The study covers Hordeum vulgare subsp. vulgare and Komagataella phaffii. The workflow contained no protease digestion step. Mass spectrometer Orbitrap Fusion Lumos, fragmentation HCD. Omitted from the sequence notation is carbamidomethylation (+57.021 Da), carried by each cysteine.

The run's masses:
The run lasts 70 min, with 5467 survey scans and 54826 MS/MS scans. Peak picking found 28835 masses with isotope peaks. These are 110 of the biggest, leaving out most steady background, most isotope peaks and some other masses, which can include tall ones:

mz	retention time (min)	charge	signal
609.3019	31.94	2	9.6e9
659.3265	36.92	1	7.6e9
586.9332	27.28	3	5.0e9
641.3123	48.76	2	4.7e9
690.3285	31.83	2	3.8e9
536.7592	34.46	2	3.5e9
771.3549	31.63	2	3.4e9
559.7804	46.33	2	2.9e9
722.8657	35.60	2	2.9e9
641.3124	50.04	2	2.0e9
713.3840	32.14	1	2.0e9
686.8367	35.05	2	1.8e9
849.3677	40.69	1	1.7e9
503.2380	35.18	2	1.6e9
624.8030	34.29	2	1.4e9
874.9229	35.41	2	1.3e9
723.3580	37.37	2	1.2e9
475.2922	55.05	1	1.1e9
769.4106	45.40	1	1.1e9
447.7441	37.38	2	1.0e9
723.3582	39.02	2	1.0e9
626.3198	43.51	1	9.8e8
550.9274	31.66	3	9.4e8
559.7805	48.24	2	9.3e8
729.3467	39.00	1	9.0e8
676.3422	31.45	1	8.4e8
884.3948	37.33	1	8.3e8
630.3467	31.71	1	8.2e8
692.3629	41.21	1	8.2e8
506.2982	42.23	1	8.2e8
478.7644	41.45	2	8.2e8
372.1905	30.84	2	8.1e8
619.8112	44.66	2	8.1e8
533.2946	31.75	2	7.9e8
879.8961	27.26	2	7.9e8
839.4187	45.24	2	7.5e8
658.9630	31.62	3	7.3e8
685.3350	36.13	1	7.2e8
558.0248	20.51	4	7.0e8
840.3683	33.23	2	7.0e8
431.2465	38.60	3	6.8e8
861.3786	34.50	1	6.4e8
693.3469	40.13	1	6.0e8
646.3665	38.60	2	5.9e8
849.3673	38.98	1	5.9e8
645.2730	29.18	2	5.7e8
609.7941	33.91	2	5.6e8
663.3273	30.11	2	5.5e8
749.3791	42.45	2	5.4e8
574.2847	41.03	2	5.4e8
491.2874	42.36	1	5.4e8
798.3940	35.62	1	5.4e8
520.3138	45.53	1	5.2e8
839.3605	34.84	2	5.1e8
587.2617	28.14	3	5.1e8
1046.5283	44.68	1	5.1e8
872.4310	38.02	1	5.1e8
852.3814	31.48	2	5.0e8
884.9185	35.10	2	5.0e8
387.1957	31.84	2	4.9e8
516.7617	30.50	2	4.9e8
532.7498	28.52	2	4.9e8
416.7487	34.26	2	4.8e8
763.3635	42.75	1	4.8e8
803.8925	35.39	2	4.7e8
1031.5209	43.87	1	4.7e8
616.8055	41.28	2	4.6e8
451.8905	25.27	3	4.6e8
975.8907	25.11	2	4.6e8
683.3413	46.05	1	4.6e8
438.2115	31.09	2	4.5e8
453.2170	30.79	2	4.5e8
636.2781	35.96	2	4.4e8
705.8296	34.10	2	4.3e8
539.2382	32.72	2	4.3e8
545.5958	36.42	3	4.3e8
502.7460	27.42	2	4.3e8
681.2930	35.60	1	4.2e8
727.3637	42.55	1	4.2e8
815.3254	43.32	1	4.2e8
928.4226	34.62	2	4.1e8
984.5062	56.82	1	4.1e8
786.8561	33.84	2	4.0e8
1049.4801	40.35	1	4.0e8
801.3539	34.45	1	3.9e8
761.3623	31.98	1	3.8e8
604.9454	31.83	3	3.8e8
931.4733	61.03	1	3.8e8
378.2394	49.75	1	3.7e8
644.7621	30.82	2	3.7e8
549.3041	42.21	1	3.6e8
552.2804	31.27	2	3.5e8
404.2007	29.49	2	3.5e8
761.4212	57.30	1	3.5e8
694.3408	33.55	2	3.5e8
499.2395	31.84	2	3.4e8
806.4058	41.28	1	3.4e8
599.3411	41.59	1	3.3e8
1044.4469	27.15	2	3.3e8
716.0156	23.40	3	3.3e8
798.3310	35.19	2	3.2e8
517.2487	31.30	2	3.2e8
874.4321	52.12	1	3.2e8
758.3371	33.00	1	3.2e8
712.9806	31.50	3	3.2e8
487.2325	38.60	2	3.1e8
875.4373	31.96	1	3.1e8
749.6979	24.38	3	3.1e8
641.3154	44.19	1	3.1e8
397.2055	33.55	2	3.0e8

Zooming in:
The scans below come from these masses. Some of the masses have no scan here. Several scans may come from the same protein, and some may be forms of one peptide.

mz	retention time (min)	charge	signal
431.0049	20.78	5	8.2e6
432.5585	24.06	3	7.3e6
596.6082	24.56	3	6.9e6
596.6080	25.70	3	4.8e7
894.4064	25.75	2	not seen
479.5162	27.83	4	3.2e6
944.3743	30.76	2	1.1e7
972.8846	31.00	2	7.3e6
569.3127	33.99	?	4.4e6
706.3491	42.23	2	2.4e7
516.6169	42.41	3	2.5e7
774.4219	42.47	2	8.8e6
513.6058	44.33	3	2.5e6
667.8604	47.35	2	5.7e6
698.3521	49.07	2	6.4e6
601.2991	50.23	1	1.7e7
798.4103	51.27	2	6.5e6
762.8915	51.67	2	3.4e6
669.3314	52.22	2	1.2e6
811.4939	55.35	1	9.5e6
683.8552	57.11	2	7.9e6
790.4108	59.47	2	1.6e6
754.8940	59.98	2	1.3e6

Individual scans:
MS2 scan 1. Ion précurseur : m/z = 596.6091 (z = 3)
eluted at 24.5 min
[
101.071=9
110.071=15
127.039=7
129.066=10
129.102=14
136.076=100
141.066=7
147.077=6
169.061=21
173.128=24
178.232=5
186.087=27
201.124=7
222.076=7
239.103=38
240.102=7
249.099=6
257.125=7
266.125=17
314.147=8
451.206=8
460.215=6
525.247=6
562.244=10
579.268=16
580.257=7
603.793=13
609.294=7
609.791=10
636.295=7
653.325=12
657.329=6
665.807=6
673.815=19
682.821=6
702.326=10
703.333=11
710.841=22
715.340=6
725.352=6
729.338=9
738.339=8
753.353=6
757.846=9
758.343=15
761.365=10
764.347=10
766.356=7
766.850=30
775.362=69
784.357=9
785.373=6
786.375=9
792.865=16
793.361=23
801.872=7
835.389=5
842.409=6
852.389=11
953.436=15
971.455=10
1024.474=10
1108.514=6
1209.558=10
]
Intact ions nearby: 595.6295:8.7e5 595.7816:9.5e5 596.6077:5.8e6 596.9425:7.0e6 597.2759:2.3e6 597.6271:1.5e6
Labelled peaks: 101.071 = imm(Q); 110.071 = imm(H); 136.076 = imm(Y); 169.061 = b2-17; 186.087 = b2; 239.103 = y2; 257.125 = int. QQ; 266.125 = int. QH; 314.147 = b3; 451.206 = int. QQHG; 562.244 = b5-17; 579.268 = b5; 603.793 = b11^2; 636.295 = b6; 653.325 = b12^2; 673.815 = y12^2; 702.326 = b13-17^2; 710.841 = b13^2; 738.339 = y6; 764.347 = b7; 766.356 = b14-18^2; 766.850 = b14-17^2; 775.362 = b14^2; 792.865 = y14-18^2; 793.361 = y14-17^2; 801.872 = y14^2; 835.389 = b8; 852.389 = y7; 953.436 = y8; 1024.474 = y9; 1209.558 = y11
Candidates, best first:
1. GQQQHGQATNRVDEYG: 99%

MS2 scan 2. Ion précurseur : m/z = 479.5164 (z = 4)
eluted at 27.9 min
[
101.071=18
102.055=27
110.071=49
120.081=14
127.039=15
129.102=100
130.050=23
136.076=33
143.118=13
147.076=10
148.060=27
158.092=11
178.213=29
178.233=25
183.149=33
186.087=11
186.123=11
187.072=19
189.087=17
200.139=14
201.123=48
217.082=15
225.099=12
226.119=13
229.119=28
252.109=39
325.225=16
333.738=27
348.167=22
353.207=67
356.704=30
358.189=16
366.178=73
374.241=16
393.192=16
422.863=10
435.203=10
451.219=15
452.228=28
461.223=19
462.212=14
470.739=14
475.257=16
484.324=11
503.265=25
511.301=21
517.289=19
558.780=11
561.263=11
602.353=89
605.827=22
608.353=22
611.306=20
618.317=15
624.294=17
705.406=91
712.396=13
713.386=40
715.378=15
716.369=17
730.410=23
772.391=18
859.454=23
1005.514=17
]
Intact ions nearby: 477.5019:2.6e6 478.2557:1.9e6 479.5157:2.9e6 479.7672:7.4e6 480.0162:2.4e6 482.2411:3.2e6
Labelled peaks: 102.055 = imm(E); 110.071 = imm(H); 226.119 = b2-17; 353.207 = y7^2; 374.241 = y4; 475.257 = p-17^4; 484.324 = b4; 503.265 = y11^2; 511.301 = y5; 517.289 = int. PPHGK; 558.780 = y12-18^2; 605.827 = b12^2; 608.353 = y6; 705.406 = y7; 716.369 = y15^2; 1005.514 = y11
Candidates, best first:
1. KNLKPISEGGGEPPHGKLG: 90%

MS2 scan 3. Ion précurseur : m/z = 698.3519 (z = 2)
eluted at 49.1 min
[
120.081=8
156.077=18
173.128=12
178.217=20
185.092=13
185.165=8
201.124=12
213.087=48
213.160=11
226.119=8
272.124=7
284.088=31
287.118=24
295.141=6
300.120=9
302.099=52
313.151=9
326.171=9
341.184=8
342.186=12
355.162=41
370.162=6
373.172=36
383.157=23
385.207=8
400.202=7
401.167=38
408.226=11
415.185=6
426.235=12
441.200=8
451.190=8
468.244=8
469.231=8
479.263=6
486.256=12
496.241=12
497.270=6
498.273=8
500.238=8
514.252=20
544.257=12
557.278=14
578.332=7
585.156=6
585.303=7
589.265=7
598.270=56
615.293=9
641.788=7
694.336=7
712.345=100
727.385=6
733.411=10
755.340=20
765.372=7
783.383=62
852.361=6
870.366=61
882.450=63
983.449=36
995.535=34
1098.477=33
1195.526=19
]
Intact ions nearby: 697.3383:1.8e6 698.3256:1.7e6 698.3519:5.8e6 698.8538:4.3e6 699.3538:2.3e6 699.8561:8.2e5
Labelled peaks: 156.077 = y1; 173.128 = int. SI-28; 185.165 = int. VI-28; 201.124 = int. SI; 213.160 = int. VI; 226.119 = int. PAG; 272.124 = int. GDV; 284.088 = b3-18; 287.118 = y2; 302.099 = b3; 313.151 = int. PAGS; 373.172 = a4; 383.157 = b4-18; 385.207 = int. GDVI; 400.202 = y3; 401.167 = b4; 426.235 = int. PAGSI; 486.256 = a5; 496.241 = b5-18; 498.273 = y10^2; 514.252 = b5; 544.257 = y5; 557.278 = int. PAGSIM; 615.293 = y6; 694.336 = y7-18; 712.345 = y7; 765.372 = y8-18; 783.383 = y8; 882.450 = y9; 995.535 = y10
Candidates, best first:
1. EGDVIVAPAGSIMH: 99%

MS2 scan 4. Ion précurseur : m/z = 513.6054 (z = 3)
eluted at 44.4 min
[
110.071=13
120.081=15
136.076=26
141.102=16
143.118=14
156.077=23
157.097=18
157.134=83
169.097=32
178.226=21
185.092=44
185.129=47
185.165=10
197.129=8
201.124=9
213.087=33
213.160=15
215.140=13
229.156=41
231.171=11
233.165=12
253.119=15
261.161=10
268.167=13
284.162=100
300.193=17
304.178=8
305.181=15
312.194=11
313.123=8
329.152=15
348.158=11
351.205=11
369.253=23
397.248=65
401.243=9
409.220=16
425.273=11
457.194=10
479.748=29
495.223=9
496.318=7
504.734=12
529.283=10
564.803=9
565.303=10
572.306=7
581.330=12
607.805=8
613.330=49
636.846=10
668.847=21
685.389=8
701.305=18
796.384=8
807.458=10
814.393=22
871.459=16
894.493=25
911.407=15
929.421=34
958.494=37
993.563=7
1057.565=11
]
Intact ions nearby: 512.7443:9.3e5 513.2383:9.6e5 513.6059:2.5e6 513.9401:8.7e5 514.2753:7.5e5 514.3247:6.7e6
Labelled peaks: 110.071 = imm(H); 156.077 = y1; 157.134 = a2; 185.129 = b2; 268.167 = int. PAV; 409.220 = y11^3; 425.273 = y3; 479.748 = y8^2; 529.283 = y9^2; 564.803 = y10^2; 565.303 = y10^2 M+1; 572.306 = y4; 581.330 = b6; 613.330 = y11^2; 668.847 = y12-18^2; 685.389 = y5; 807.458 = y7-64; 871.459 = y7; 894.493 = y8-64; 958.494 = y8; 993.563 = y9-64; 1057.565 = y9
Candidates, best first:
1. ALEPAVSGEIM[Oxidation]RLH: 99%

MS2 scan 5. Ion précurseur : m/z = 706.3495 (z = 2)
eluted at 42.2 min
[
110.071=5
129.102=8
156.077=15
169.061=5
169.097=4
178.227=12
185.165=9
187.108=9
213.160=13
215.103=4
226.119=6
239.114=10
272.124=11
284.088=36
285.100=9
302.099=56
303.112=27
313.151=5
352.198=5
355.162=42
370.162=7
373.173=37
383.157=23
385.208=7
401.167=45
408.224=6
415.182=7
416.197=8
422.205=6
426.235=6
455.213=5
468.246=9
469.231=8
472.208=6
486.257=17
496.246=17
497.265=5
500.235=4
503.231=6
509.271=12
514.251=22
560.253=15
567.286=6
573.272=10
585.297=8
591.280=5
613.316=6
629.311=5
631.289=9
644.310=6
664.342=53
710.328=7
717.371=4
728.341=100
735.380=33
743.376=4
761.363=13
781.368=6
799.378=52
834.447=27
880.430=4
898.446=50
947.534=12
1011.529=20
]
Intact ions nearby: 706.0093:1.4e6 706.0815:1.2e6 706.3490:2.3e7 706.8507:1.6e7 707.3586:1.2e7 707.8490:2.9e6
Against scan 3, the neutral mass is about 16.00 Da heavier. The peaks in common include scan 3's b3, b4, b5 and y1. Moved by the same mass: that scan's y2 to 303.112, y3 to 416.197, y5 to 560.253, y6 to 631.289, y7 to 728.341.
Labelled peaks: 110.071 = imm(H); 156.077 = y1; 169.061 = b2-18; 169.097 = int. AP; 185.165 = int. VI-28; 187.108 = int. DV-28; 213.160 = int. VI; 215.103 = int. DV; 226.119 = int. PAG; 239.114 = y2-64; 272.124 = int. GDV; 284.088 = b3-18; 285.100 = y2-18; 302.099 = b3; 303.112 = y2; 313.151 = int. PAGS; 352.198 = y3-64; 373.173 = a4; 383.157 = b4-18; 385.208 = int. GDVI; 401.167 = b4; 416.197 = y3; 426.235 = int. PAGSI; 486.257 = a5; 496.246 = b5-18; 497.265 = y10-18^2; 503.231 = y4; 514.251 = b5; 560.253 = y5; 567.286 = y6-64; 573.272 = int. PAGSIM[Oxidation]; 613.316 = b6; 631.289 = y6; 664.342 = y7-64; 710.328 = y7-18; 728.341 = y7; 735.380 = y8-64; 781.368 = y8-18; 799.378 = y8; 834.447 = y9-64; 880.430 = y9-18; 898.446 = y9; 947.534 = y10-64; 1011.529 = y10
Candidates, best first:
1. EGDVIVAPAGSIM[Oxidation]H: 99%

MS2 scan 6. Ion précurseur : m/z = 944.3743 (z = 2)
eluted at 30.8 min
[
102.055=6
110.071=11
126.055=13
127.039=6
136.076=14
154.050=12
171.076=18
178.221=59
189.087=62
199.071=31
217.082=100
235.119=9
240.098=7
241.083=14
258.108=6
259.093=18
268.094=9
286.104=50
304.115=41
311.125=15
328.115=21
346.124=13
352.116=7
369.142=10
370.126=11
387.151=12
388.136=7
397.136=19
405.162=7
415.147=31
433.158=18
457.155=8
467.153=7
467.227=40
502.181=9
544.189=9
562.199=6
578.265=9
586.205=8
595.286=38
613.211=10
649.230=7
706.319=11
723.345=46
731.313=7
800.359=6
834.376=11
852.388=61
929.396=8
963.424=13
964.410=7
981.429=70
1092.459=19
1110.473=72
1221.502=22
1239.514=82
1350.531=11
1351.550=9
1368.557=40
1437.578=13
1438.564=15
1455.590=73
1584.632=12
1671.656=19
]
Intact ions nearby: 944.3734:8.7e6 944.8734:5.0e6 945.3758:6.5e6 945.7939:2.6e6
Labelled peaks: 102.055 = imm(E); 136.076 = imm(Y); 189.087 = a2; 199.071 = b2-18; 217.082 = b2; 240.098 = int. EQ-18; 241.083 = int. EE-18; 258.108 = int. EQ; 259.093 = int. EE; 286.104 = b3-18; 304.115 = b3; 311.125 = y2; 328.115 = int. ESE-18; 346.124 = int. ESE; 369.142 = int. EEQ-18; 370.126 = int. EEE-18; 387.151 = int. EEQ; 388.136 = int. EEE; 405.162 = a4; 415.147 = b4-18; 433.158 = b4; 467.227 = y3; 502.181 = b5-18; 595.286 = y4; 649.230 = b6; 706.319 = y5-17; 723.345 = y5; 834.376 = y6-18; 852.388 = y6; 963.424 = y7-18; 964.410 = y7-17; 981.429 = y7; 1092.459 = y8-18; 1110.473 = y8; 1221.502 = y9-18; 1239.514 = y9; 1368.557 = y10; 1437.578 = y11-18; 1438.564 = y11-17; 1455.590 = y11; 1584.632 = y12; 1671.656 = y13
Candidates, best first:
1. SESESEEEEEQQRYE: 99%

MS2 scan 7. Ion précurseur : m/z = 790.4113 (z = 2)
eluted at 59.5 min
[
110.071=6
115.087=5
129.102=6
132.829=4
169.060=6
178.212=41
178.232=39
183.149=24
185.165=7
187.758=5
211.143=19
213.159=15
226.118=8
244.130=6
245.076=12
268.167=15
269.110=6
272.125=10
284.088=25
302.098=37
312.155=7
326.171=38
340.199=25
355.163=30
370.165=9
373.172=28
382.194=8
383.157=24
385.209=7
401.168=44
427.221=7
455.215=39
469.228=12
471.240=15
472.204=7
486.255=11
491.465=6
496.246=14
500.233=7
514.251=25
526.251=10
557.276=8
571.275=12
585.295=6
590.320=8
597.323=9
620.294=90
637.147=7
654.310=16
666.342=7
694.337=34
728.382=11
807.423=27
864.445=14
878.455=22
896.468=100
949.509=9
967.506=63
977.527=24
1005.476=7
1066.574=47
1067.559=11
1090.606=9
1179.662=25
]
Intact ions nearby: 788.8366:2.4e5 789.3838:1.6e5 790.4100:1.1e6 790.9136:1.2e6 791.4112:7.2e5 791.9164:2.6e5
Against scan 3, the neutral mass is about 184.12 Da heavier. Shared peaks include scan 3's b3, b4 and b5. Moved by the same mass: that scan's y1 to 340.199 (y3 here), y2 to 471.240 (y4 here), y5 to 728.382 (y7 here), y7 to 896.468 (y9 here), y8 to 967.506 (y10 here).
Labelled peaks: 110.071 = imm(H); 169.060 = b2-18; 185.165 = int. VI-28; 213.159 = int. VI; 226.118 = int. PAG; 268.167 = int. VAP; 269.110 = int. MH; 272.125 = int. GDV; 284.088 = b3-18; 302.098 = b3; 340.199 = y3; 373.172 = a4; 382.194 = int. IMH; 383.157 = b4-18; 385.209 = int. GDVI; 401.168 = b4; 469.228 = int. SIMH; 471.240 = y4; 486.255 = a5; 496.246 = b5-18; 514.251 = b5; 557.276 = int. PAGSIM; 666.342 = b7-18; 728.382 = y7; 878.455 = y9-18; 896.468 = y9; 967.506 = y10; 1066.574 = y11; 1179.662 = y12
Candidates, best first:
1. EGDVIVAPAGSIMHLA: 99%

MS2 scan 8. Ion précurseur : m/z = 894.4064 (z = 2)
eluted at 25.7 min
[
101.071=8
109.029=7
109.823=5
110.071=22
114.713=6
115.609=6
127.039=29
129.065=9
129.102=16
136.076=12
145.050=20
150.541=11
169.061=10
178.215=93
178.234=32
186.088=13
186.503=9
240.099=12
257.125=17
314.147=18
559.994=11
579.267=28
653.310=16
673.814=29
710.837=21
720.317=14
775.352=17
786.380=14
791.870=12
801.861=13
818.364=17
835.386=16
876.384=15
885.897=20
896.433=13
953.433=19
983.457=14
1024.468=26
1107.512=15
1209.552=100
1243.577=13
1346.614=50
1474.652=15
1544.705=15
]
Same neutral mass as scan 1, in a different charge state. The peaks in common include that scan's b8, b13^2, b14^2, y8, y9, y11, y12^2 and y14^2.
Labelled peaks: 101.071 = imm(Q); 110.071 = imm(H); 136.076 = imm(Y); 169.061 = b2-17; 186.088 = b2; 257.125 = int. QQ; 314.147 = b3; 579.267 = b5; 673.814 = y12^2; 710.837 = b13^2; 720.317 = y6-18; 775.352 = b14^2; 801.861 = y14^2; 818.364 = b8-17; 835.386 = b8; 885.897 = p-17^2; 953.433 = y8; 1024.468 = y9; 1209.552 = y11; 1346.614 = y12; 1474.652 = y13
Candidates, best first:
1. GQQQHGQATNRVDEYG: 99%

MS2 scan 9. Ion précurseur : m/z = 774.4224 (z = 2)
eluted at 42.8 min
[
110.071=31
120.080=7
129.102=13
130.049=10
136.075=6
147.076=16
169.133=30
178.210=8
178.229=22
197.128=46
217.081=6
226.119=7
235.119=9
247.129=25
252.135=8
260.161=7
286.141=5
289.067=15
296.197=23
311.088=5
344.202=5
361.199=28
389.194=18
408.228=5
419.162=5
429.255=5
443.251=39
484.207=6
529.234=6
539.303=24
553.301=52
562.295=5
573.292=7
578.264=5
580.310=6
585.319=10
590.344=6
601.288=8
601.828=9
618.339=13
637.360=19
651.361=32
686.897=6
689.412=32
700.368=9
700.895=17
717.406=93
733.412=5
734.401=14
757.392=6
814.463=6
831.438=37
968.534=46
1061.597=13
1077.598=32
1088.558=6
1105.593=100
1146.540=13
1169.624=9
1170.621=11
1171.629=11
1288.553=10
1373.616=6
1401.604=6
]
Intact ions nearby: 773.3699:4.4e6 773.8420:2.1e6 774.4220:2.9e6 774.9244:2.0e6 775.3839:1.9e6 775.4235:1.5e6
Labelled peaks: 110.071 = imm(H); 120.080 = imm(F); 130.049 = y1-18; 169.133 = int. VP-28; 197.128 = int. VP; 235.119 = int. HP; 247.129 = y2; 252.135 = int. PPG; 296.197 = int. VVP; 389.194 = int. PPGH; 443.251 = y4; 553.301 = b11^2; 562.295 = y5-18; 580.310 = y5; 585.319 = int. PPGHPV; 590.344 = a6; 601.828 = b12^2; 618.339 = b6; 651.361 = b13^2; 689.412 = a7; 700.895 = b14^2; 717.406 = b7; 814.463 = b8; 831.438 = y8; 968.534 = b10; 1077.598 = a11; 1088.558 = b11-17; 1105.593 = b11
Candidates, best first:
1. RGSAFVVPPGHPVVE: 99%

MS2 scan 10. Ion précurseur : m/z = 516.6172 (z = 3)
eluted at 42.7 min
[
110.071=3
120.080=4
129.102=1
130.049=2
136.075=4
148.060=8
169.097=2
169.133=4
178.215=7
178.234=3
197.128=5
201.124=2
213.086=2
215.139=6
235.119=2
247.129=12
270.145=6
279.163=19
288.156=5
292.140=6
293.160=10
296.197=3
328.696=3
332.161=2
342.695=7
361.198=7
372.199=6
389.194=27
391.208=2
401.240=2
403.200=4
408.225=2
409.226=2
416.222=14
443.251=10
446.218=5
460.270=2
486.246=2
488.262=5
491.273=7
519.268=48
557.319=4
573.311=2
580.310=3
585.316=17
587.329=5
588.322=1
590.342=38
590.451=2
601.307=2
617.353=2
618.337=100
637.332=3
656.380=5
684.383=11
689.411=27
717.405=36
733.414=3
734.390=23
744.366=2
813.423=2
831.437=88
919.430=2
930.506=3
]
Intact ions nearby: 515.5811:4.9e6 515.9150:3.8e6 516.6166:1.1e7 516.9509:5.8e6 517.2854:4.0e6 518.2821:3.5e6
Same neutral mass as scan 9, in a different charge state and at about the same time. Shared peaks include that scan's b6, b7, y2, y4, y5 and y8.
Labelled peaks: 110.071 = imm(H); 120.080 = imm(F); 130.049 = y1-18; 148.060 = y1; 169.133 = int. VP-28; 197.128 = int. VP; 235.119 = int. HP; 247.129 = y2; 292.140 = int. PGH; 296.197 = int. VVP; 372.199 = b4; 389.194 = int. PPGH; 391.208 = int. GHPV; 416.222 = y8^2; 443.251 = y4; 486.246 = int. PPGHP; 488.262 = int. PGHPV; 491.273 = a5; 519.268 = b5; 580.310 = y5; 585.316 = int. PPGHPV; 587.329 = int. PGHPVV; 590.342 = a6; 601.307 = b6-17; 618.337 = b6; 637.332 = y6; 689.411 = a7; 717.405 = b7; 734.390 = y7; 813.423 = y8-18; 831.437 = y8; 930.506 = y9
Candidates, best first:
1. RGSAFVVPPGHPVVE: 99%

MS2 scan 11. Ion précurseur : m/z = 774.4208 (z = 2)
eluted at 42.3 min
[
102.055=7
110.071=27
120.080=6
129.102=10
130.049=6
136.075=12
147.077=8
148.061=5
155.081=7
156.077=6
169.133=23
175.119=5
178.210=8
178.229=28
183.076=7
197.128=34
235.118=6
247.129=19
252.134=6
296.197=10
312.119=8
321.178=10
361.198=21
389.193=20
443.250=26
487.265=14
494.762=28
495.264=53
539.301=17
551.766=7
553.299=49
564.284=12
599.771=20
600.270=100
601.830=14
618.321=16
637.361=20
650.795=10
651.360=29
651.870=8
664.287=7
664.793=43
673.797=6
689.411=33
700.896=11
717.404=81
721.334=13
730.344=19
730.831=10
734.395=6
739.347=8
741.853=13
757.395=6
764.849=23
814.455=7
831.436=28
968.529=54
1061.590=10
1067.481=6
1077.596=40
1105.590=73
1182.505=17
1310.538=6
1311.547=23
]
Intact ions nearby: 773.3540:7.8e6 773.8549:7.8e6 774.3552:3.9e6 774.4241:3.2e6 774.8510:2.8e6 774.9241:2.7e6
The same neutral mass as scan 10, at another charge and at about the same time. Shared peaks include that scan's b7, y1, y2, y4 and y8.
Labelled peaks: 102.055 = imm(E); 110.071 = imm(H); 120.080 = imm(F); 130.049 = y1-18; 148.061 = y1; 247.129 = y2; 252.134 = int. PPG; 296.197 = int. VVP; 389.193 = int. PPGH; 443.250 = y4; 553.299 = b11^2; 601.830 = b12^2; 651.360 = b13^2; 689.411 = a7; 700.896 = b14^2; 717.404 = b7; 814.455 = b8; 831.436 = y8; 968.529 = b10; 1077.596 = a11; 1105.590 = b11
Candidates, best first:
1. RGSAFVVPPGHPVVE: 99%

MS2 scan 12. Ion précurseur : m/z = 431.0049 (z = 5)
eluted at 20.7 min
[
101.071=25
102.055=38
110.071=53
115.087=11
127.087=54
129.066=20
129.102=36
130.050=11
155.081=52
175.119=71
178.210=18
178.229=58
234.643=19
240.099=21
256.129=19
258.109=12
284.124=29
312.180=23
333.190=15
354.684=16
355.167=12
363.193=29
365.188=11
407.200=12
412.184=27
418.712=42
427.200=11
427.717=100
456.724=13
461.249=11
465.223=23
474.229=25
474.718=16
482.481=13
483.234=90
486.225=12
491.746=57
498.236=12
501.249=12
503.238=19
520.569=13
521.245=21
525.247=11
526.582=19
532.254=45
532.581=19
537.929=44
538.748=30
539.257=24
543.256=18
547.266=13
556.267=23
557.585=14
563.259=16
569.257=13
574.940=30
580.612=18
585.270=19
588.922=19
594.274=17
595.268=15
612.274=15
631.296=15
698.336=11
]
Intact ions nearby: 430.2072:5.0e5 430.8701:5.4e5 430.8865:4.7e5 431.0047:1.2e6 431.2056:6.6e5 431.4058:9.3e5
Labelled peaks: 101.071 = imm(Q); 102.055 = imm(E); 110.071 = imm(H); 127.087 = a2; 155.081 = b2; 175.119 = y1; 234.643 = y3^2; 240.099 = int. EQ-18; 256.129 = a3; 258.109 = int. EQ; 284.124 = b3; 312.180 = y2; 354.684 = y5-17^2; 363.193 = y5^2; 412.184 = b4; 418.712 = y6-18^2; 427.717 = y6^2; 483.234 = y7-17^2; 491.746 = y7^2; 537.929 = y12^3; 543.256 = int. REQE; 547.266 = y8-18^2; 556.267 = y8^2; 580.612 = y13^3; 585.270 = b10^2
Candidates, best first:
1. GPEQQSREQEQEQERHR: 99%

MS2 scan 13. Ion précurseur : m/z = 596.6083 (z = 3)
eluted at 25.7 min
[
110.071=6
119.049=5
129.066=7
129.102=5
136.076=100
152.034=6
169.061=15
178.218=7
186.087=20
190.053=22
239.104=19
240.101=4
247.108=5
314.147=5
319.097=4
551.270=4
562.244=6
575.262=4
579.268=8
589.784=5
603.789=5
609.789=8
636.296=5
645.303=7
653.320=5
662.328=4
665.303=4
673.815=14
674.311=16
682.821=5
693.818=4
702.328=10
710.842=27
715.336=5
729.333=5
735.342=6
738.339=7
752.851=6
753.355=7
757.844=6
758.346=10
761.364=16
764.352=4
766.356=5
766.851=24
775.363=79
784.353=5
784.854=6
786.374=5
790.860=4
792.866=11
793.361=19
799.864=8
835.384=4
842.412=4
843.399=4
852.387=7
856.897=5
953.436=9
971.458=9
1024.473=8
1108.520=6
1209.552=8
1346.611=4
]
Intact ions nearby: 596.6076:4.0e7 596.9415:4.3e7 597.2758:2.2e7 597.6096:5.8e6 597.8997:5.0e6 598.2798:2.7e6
Same precursor as scan 1. Shared peaks include that scan's b14^2, y2, y6, y7, y8, y9, y11 and y12^2.
Labelled peaks: 110.071 = imm(H); 136.076 = imm(Y); 169.061 = b2-17; 186.087 = b2; 239.104 = y2; 314.147 = b3; 551.270 = a5; 562.244 = b5-17; 579.268 = b5; 603.789 = b11^2; 636.296 = b6; 653.320 = b12^2; 665.303 = y12-17^2; 673.815 = y12^2; 674.311 = y12^2 M+1; 702.328 = b13-17^2; 710.842 = b13^2; 729.333 = y13-17^2; 738.339 = y6; 764.352 = b7; 766.356 = b14-18^2; 766.851 = b14-17^2; 775.363 = b14^2; 792.866 = y14-18^2; 793.361 = y14-17^2; 835.384 = b8; 852.387 = y7; 856.897 = b15^2; 953.436 = y8; 1024.473 = y9; 1209.552 = y11; 1346.611 = y12
Candidates, best first:
1. GQQQHGQATNRVDEYG: 99%

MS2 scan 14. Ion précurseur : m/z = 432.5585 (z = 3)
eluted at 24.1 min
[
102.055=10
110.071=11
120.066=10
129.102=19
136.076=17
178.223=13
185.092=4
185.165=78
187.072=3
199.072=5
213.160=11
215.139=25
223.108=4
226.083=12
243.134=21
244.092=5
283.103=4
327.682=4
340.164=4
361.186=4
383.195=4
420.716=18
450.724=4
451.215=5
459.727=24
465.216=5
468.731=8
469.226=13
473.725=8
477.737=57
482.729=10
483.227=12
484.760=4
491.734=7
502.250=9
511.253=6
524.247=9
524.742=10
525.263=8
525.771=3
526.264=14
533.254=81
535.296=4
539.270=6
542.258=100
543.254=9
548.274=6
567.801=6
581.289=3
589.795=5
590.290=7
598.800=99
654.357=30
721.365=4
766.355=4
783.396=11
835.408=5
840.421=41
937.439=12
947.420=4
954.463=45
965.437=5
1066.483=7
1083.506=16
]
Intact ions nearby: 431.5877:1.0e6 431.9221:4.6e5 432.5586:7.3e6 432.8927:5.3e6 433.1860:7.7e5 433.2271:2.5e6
Labelled peaks: 102.055 = y1-18; 120.066 = y1; 136.076 = imm(Y); 185.165 = a2; 187.072 = int. GE; 213.160 = b2; 215.139 = int. IE-28; 226.083 = int. EN-18; 243.134 = int. IE; 244.092 = int. EN; 327.682 = y5^2; 383.195 = y6-18^2; 420.716 = y7^2; 468.731 = y8-18^2; 469.226 = y8-17^2; 477.737 = y8^2; 526.264 = y4; 533.254 = y9-18^2; 535.296 = int. KRSY; 542.258 = y9^2; 589.795 = y10-18^2; 590.290 = y10-17^2; 598.800 = y10^2; 654.357 = y5; 783.396 = y6; 840.421 = y7; 937.439 = y8-17; 954.463 = y8; 1066.483 = y9-17; 1083.506 = y9
Candidates, best first:
1. VIENGEKRSYT: 99%

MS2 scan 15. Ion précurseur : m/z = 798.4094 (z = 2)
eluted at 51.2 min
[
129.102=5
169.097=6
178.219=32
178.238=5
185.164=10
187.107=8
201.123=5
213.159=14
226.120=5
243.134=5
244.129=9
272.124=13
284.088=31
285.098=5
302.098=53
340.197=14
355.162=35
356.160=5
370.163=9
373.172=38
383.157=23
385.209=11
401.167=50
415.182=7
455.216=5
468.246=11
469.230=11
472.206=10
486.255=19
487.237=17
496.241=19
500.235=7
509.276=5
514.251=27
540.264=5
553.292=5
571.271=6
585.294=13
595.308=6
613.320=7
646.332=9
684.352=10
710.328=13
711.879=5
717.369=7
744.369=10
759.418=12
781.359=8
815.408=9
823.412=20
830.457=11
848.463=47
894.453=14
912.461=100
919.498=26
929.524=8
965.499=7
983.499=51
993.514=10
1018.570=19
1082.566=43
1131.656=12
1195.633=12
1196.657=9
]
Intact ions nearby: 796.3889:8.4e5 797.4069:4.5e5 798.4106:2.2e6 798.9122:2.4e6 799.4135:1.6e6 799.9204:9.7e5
Relative to scan 7, the neutral mass is about 16.00 Da heavier. Shared peaks include scan 7's b3, b4, b5 and y3. Shifted by that mass: that scan's y4 to 487.237, y7 to 744.369, y9 to 912.461, y10 to 983.499, y11 to 1082.566.
Labelled peaks: 169.097 = int. AP; 185.164 = int. VI-28; 201.123 = int. SI; 213.159 = int. VI; 226.120 = int. PAG; 272.124 = int. GDV; 284.088 = b3-18; 302.098 = b3; 340.197 = y3; 373.172 = a4; 383.157 = b4-18; 385.209 = int. GDVI; 401.167 = b4; 486.255 = a5; 487.237 = y4; 496.241 = b5-18; 514.251 = b5; 595.308 = b6-18; 613.320 = b6; 684.352 = b7; 744.369 = y7; 815.408 = y8; 848.463 = y9-64; 894.453 = y9-18; 912.461 = y9; 919.498 = y10-64; 983.499 = y10; 1018.570 = y11-64; 1082.566 = y11; 1131.656 = y12-64
Candidates, best first:
1. EGDVIVAPAGSIM[Oxidation]HLA: 99%

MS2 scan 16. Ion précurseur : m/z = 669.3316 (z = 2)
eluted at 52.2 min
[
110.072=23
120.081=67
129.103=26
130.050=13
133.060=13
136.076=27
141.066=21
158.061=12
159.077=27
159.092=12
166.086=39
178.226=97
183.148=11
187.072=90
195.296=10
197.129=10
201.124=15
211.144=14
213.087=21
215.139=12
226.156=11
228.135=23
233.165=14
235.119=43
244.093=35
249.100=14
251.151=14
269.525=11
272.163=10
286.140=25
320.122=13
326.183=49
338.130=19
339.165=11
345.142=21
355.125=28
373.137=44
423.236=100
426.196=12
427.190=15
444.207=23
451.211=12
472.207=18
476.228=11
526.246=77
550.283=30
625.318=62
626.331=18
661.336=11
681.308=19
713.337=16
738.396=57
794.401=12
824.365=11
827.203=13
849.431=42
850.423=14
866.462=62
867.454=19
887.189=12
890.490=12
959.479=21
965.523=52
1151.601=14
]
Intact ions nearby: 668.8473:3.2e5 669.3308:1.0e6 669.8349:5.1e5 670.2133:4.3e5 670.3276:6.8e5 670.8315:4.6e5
Labelled peaks: 110.072 = imm(H); 159.077 = a2; 187.072 = b2; 244.093 = b3; 251.151 = y2-18; 286.140 = int. GEV; 345.142 = a4; 355.125 = b4-18; 373.137 = b4; 444.207 = a5; 472.207 = b5; 526.246 = y4; 625.318 = y5; 713.337 = b7; 738.396 = y6; 794.401 = b8-18; 849.431 = y7-17; 866.462 = y7; 965.523 = y8; 1151.601 = y10
Candidates, best first:
1. GEGEVQIVCPHL: 99%

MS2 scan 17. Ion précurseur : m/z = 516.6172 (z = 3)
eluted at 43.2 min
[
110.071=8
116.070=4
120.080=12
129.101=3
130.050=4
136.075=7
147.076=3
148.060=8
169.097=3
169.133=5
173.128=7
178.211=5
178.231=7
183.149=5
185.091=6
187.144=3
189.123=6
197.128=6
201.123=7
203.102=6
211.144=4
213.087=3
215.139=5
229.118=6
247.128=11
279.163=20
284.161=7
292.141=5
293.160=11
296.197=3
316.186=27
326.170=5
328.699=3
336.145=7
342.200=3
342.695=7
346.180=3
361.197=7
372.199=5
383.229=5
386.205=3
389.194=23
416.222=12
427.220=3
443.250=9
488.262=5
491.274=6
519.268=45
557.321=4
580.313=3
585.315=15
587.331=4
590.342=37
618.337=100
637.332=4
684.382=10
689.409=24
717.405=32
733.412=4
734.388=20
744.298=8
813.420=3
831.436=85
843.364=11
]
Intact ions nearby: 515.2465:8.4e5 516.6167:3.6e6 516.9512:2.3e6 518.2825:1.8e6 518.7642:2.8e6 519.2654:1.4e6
Same precursor as scan 10. The peaks in common include scan 10's y1, y2, y4, y5, y6, y7, y8 and y8^2.
Labelled peaks: 110.071 = imm(H); 120.080 = imm(F); 130.050 = y1-18; 148.060 = y1; 169.133 = int. VP-28; 197.128 = int. VP; 229.118 = y2-18; 247.128 = y2; 292.141 = int. PGH; 296.197 = int. VVP; 372.199 = b4; 389.194 = int. PPGH; 416.222 = y8^2; 443.250 = y4; 488.262 = int. PGHPV; 491.274 = a5; 519.268 = b5; 580.313 = y5; 585.315 = int. PPGHPV; 587.331 = int. PGHPVV; 590.342 = a6; 618.337 = b6; 637.332 = y6; 689.409 = a7; 717.405 = b7; 734.388 = y7; 813.420 = y8-18; 831.436 = y8
Candidates, best first:
1. RGSAFVVPPGHPVVE: 99%

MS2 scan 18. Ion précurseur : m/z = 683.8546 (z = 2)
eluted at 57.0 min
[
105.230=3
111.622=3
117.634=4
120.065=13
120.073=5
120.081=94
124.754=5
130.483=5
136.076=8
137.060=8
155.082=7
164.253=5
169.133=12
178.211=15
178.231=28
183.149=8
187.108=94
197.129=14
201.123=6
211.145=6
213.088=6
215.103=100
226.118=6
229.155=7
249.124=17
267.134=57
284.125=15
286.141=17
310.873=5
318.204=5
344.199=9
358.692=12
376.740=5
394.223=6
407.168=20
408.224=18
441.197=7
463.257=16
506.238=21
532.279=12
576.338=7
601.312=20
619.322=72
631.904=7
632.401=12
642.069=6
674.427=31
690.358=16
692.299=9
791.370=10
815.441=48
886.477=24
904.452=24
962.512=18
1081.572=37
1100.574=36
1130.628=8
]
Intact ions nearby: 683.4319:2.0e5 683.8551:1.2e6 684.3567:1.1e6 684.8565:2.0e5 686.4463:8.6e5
Labelled peaks: 120.065 = y1; 120.081 = imm(F); 155.082 = int. PG; 169.133 = int. PV-28; 183.149 = int. LP-28; 187.108 = a2; 197.129 = int. PV; 211.145 = int. LP; 215.103 = b2; 226.118 = int. APG; 249.124 = y2-18; 267.134 = y2; 286.141 = b3; 344.199 = int. PVF; 407.168 = int. PGDH; 463.257 = y4; 506.238 = int. PGDHV; 532.279 = y10-18^2; 576.338 = y5; 619.322 = int. PGDHVL; 692.299 = b7; 791.370 = b8; 904.452 = b9; 1081.572 = y10; 1100.574 = b11
Candidates, best first:
1. DVAPGDHVLPVFT: 99%

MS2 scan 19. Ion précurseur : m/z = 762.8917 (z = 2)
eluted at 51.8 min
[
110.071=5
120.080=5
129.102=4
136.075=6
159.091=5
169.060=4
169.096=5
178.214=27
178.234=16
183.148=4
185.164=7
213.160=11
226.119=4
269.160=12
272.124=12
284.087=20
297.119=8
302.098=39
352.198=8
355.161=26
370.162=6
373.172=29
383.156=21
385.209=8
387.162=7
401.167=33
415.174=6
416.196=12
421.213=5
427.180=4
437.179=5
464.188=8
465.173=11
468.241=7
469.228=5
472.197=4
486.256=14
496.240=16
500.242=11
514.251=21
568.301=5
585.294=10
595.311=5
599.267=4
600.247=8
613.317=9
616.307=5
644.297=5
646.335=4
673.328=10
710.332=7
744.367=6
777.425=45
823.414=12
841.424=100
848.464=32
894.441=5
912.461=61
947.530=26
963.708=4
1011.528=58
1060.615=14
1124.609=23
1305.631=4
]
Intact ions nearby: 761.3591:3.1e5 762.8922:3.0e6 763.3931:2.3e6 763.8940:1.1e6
Compared with scan 15, this peptide measures about 71.04 Da lighter. Recurring here: scan 15's b3, b4, b5 and b6. Shifted by that mass: that scan's y3 to 269.160 (y2 here), y4 to 416.196 (y3 here), y7 to 673.328 (y6 here), y8 to 744.367 (y7 here), y9 to 841.424 (y8 here).
Labelled peaks: 110.071 = imm(H); 169.060 = b2-18; 169.096 = int. AP; 185.164 = int. VI-28; 213.160 = int. VI; 226.119 = int. PAG; 269.160 = y2; 272.124 = int. GDV; 284.087 = b3-18; 302.098 = b3; 352.198 = y3-64; 373.172 = a4; 383.156 = b4-18; 385.209 = int. GDVI; 401.167 = b4; 416.196 = y3; 421.213 = y8^2; 486.256 = a5; 496.240 = b5-18; 514.251 = b5; 595.311 = b6-18; 613.317 = b6; 616.307 = y5; 673.328 = y6; 744.367 = y7; 777.425 = y8-64; 823.414 = y8-18; 841.424 = y8; 848.464 = y9-64; 894.441 = y9-18; 912.461 = y9; 947.530 = y10-64; 1011.528 = y10; 1060.615 = y11-64; 1124.609 = y11
Candidates, best first:
1. EGDVIVAPAGSIM[Oxidation]HL: 99%

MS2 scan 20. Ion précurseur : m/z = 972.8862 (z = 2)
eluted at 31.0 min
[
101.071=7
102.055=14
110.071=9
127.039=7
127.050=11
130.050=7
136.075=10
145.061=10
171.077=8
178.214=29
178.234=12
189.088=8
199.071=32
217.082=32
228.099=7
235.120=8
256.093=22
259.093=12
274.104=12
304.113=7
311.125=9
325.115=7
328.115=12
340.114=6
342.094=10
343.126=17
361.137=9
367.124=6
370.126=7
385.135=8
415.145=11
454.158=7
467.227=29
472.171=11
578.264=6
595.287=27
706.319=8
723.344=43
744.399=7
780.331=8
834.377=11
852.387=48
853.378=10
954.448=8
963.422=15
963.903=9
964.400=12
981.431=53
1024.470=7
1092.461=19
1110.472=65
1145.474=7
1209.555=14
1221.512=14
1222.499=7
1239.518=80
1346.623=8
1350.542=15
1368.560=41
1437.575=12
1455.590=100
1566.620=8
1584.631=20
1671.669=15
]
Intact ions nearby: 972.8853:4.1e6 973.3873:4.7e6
Against scan 6, the neutral mass is about 57.02 Da heavier. Recurring here: scan 6's y6, y7, y8, y9, y10, y11, y12 and y13. Shifted by that mass: that scan's b2 to 274.104 (b3 here), b3 to 361.137 (b4 here).
Labelled peaks: 101.071 = imm(Q); 102.055 = imm(E); 127.050 = b2-18; 130.050 = y1-18; 136.075 = imm(Y); 145.061 = b2; 189.088 = int. SE-28; 199.071 = int. SE-18; 217.082 = int. SE; 256.093 = b3-18; 259.093 = int. EE; 274.104 = b3; 304.113 = int. SES; 311.125 = y2; 343.126 = b4-18; 361.137 = b4; 467.227 = y3; 472.171 = b5-18; 578.264 = y4-17; 595.287 = y4; 706.319 = y5-17; 723.344 = y5; 834.377 = y6-18; 852.387 = y6; 963.422 = y7-18; 964.400 = y7-17; 981.431 = y7; 1092.461 = y8-18; 1110.472 = y8; 1221.512 = y9-18; 1222.499 = y9-17; 1239.518 = y9; 1350.542 = y10-18; 1368.560 = y10; 1437.575 = y11-18; 1455.590 = y11; 1566.620 = y12-18; 1584.631 = y12; 1671.669 = y13
Candidates, best first:
1. GSESESEEEEEQQRYE: 99%

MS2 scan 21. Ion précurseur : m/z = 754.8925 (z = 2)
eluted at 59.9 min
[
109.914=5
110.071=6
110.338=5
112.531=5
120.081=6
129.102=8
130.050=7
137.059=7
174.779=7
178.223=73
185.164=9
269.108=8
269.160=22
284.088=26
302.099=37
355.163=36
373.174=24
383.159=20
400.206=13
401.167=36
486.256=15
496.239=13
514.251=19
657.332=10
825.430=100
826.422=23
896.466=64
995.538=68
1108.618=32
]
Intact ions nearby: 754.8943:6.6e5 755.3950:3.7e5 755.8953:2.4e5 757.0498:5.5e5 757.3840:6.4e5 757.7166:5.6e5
Compared with scan 19, the neutral mass is about 16.00 Da lighter. Shared peaks include that scan's b3, b4, b5 and y2. Shifted by that mass: scan 19's y3 to 400.206, y8 to 825.430, y9 to 896.466, y10 to 995.538, y11 to 1108.618.
Labelled peaks: 110.071 = imm(H); 269.108 = int. MH; 269.160 = y2; 284.088 = b3-18; 302.099 = b3; 373.174 = a4; 383.159 = b4-18; 400.206 = y3; 401.167 = b4; 486.256 = a5; 496.239 = b5-18; 514.251 = b5; 825.430 = y8; 896.466 = y9; 995.538 = y10; 1108.618 = y11
Candidates, best first:
1. EGDVIVAPAGSIMHL: 99%

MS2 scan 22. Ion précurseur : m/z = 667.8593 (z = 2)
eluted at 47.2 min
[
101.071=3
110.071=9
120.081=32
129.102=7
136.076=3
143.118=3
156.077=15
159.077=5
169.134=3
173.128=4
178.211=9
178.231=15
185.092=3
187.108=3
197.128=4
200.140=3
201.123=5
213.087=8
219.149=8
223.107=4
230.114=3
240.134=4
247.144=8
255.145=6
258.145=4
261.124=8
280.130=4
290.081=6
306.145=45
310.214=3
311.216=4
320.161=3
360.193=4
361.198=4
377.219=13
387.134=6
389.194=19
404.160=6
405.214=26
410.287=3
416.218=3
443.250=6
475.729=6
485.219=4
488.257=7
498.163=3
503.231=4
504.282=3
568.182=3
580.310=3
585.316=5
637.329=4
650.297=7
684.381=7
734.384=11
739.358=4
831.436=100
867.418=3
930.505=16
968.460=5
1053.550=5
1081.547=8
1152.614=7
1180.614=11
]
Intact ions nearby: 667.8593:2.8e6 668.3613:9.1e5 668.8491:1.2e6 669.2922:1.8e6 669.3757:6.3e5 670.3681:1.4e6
Against scan 11, this peptide measures about 213.12 Da lighter. Recurring here: that scan's y4 and y8. Shifted by that mass: that scan's b7 to 504.282 (b5 here).
Labelled peaks: 110.071 = imm(H); 120.081 = imm(F); 159.077 = b2; 169.134 = int. VP-28; 197.128 = int. VP; 219.149 = int. FV-28; 247.144 = int. FV; 306.145 = b3; 377.219 = a4; 389.194 = int. PPGH; 405.214 = b4; 416.218 = y8^2; 443.250 = y4; 504.282 = b5; 580.310 = y5; 585.316 = int. PPGHPV; 637.329 = y6; 734.384 = y7; 831.436 = y8; 930.505 = y9
Candidates, best first:
1. SAFVVPPGHPVVE: 99%

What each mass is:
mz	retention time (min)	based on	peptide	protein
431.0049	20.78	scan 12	GPEQQSREQEQEQERHR	Cupin type-1 domain-containing protein (A0A8I6X8S0)
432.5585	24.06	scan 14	VIENGEKRSYT	Cupin type-1 domain-containing protein (A0A8I6X8S0)
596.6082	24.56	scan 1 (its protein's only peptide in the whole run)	GQQQHGQATNRVDEYG	Dhn7 (rests on one peptide)
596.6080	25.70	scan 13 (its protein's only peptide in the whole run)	GQQQHGQATNRVDEYG	Dhn7 (rests on one peptide)
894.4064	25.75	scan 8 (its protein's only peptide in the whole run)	GQQQHGQATNRVDEYG	Dhn7 (rests on one peptide)
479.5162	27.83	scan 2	KNLKPISEGGGEPPHGKLG	Superoxide dismutase (A0A8I7B8E9)
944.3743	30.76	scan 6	SESESEEEEEQQRYE	Cupin type-1 domain-containing protein (A0A8I6X8S0)
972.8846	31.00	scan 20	GSESESEEEEEQQRYE	Cupin type-1 domain-containing protein (A0A8I6X8S0)
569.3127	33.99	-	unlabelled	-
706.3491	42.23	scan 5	EGDVIVAPAGSIM[Oxidation]H	Cupin type-1 domain-containing protein (A0A8I6X8S0)
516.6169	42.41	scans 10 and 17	RGSAFVVPPGHPVVE	Cupin type-1 domain-containing protein (A0A8I6X8S0)
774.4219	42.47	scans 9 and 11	RGSAFVVPPGHPVVE	Cupin type-1 domain-containing protein (A0A8I6X8S0)
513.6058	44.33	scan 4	ALEPAVSGEIM[Oxidation]RLH	Superoxide dismutase (A0A8I7B8E9)
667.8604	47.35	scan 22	SAFVVPPGHPVVE	Cupin type-1 domain-containing protein (A0A8I6X8S0)
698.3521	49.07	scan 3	EGDVIVAPAGSIMH	Cupin type-1 domain-containing protein (A0A8I6X8S0)
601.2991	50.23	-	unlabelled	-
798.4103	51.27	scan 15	EGDVIVAPAGSIM[Oxidation]HLA	Cupin type-1 domain-containing protein (A0A8I6X8S0)
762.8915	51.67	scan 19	EGDVIVAPAGSIM[Oxidation]HL	Cupin type-1 domain-containing protein (A0A8I6X8S0)
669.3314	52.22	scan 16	GEGEVQIVCPHL	Cupin type-1 domain-containing protein (A0A8I6X8S0)
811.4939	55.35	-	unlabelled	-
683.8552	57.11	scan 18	DVAPGDHVLPVFT	Adh1
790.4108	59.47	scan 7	EGDVIVAPAGSIMHLA	Cupin type-1 domain-containing protein (A0A8I6X8S0)
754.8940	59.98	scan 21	EGDVIVAPAGSIMHL	Cupin type-1 domain-containing protein (A0A8I6X8S0)

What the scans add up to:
- Scans 2 and 4: 2 peptides of Superoxide dismutase (LOC123428270, A0A8I7B8E9, Hordeum vulgare). These scans cover residues 37-50 and 103-121 of its 226 residues.
- Scans 3, 5, 6, 7, 9, 10, 11, 12, 14, 15, 16, 17, 19, 20, 21 and 22: 10 peptides of Cupin type-1 domain-containing protein (LOC123446973, A0A8I6X8S0, Hordeum vulgare). These scans cover residues 255-265, 268-283, 451-462, 492-507, 515-529 and 598-614 of its 637 residues.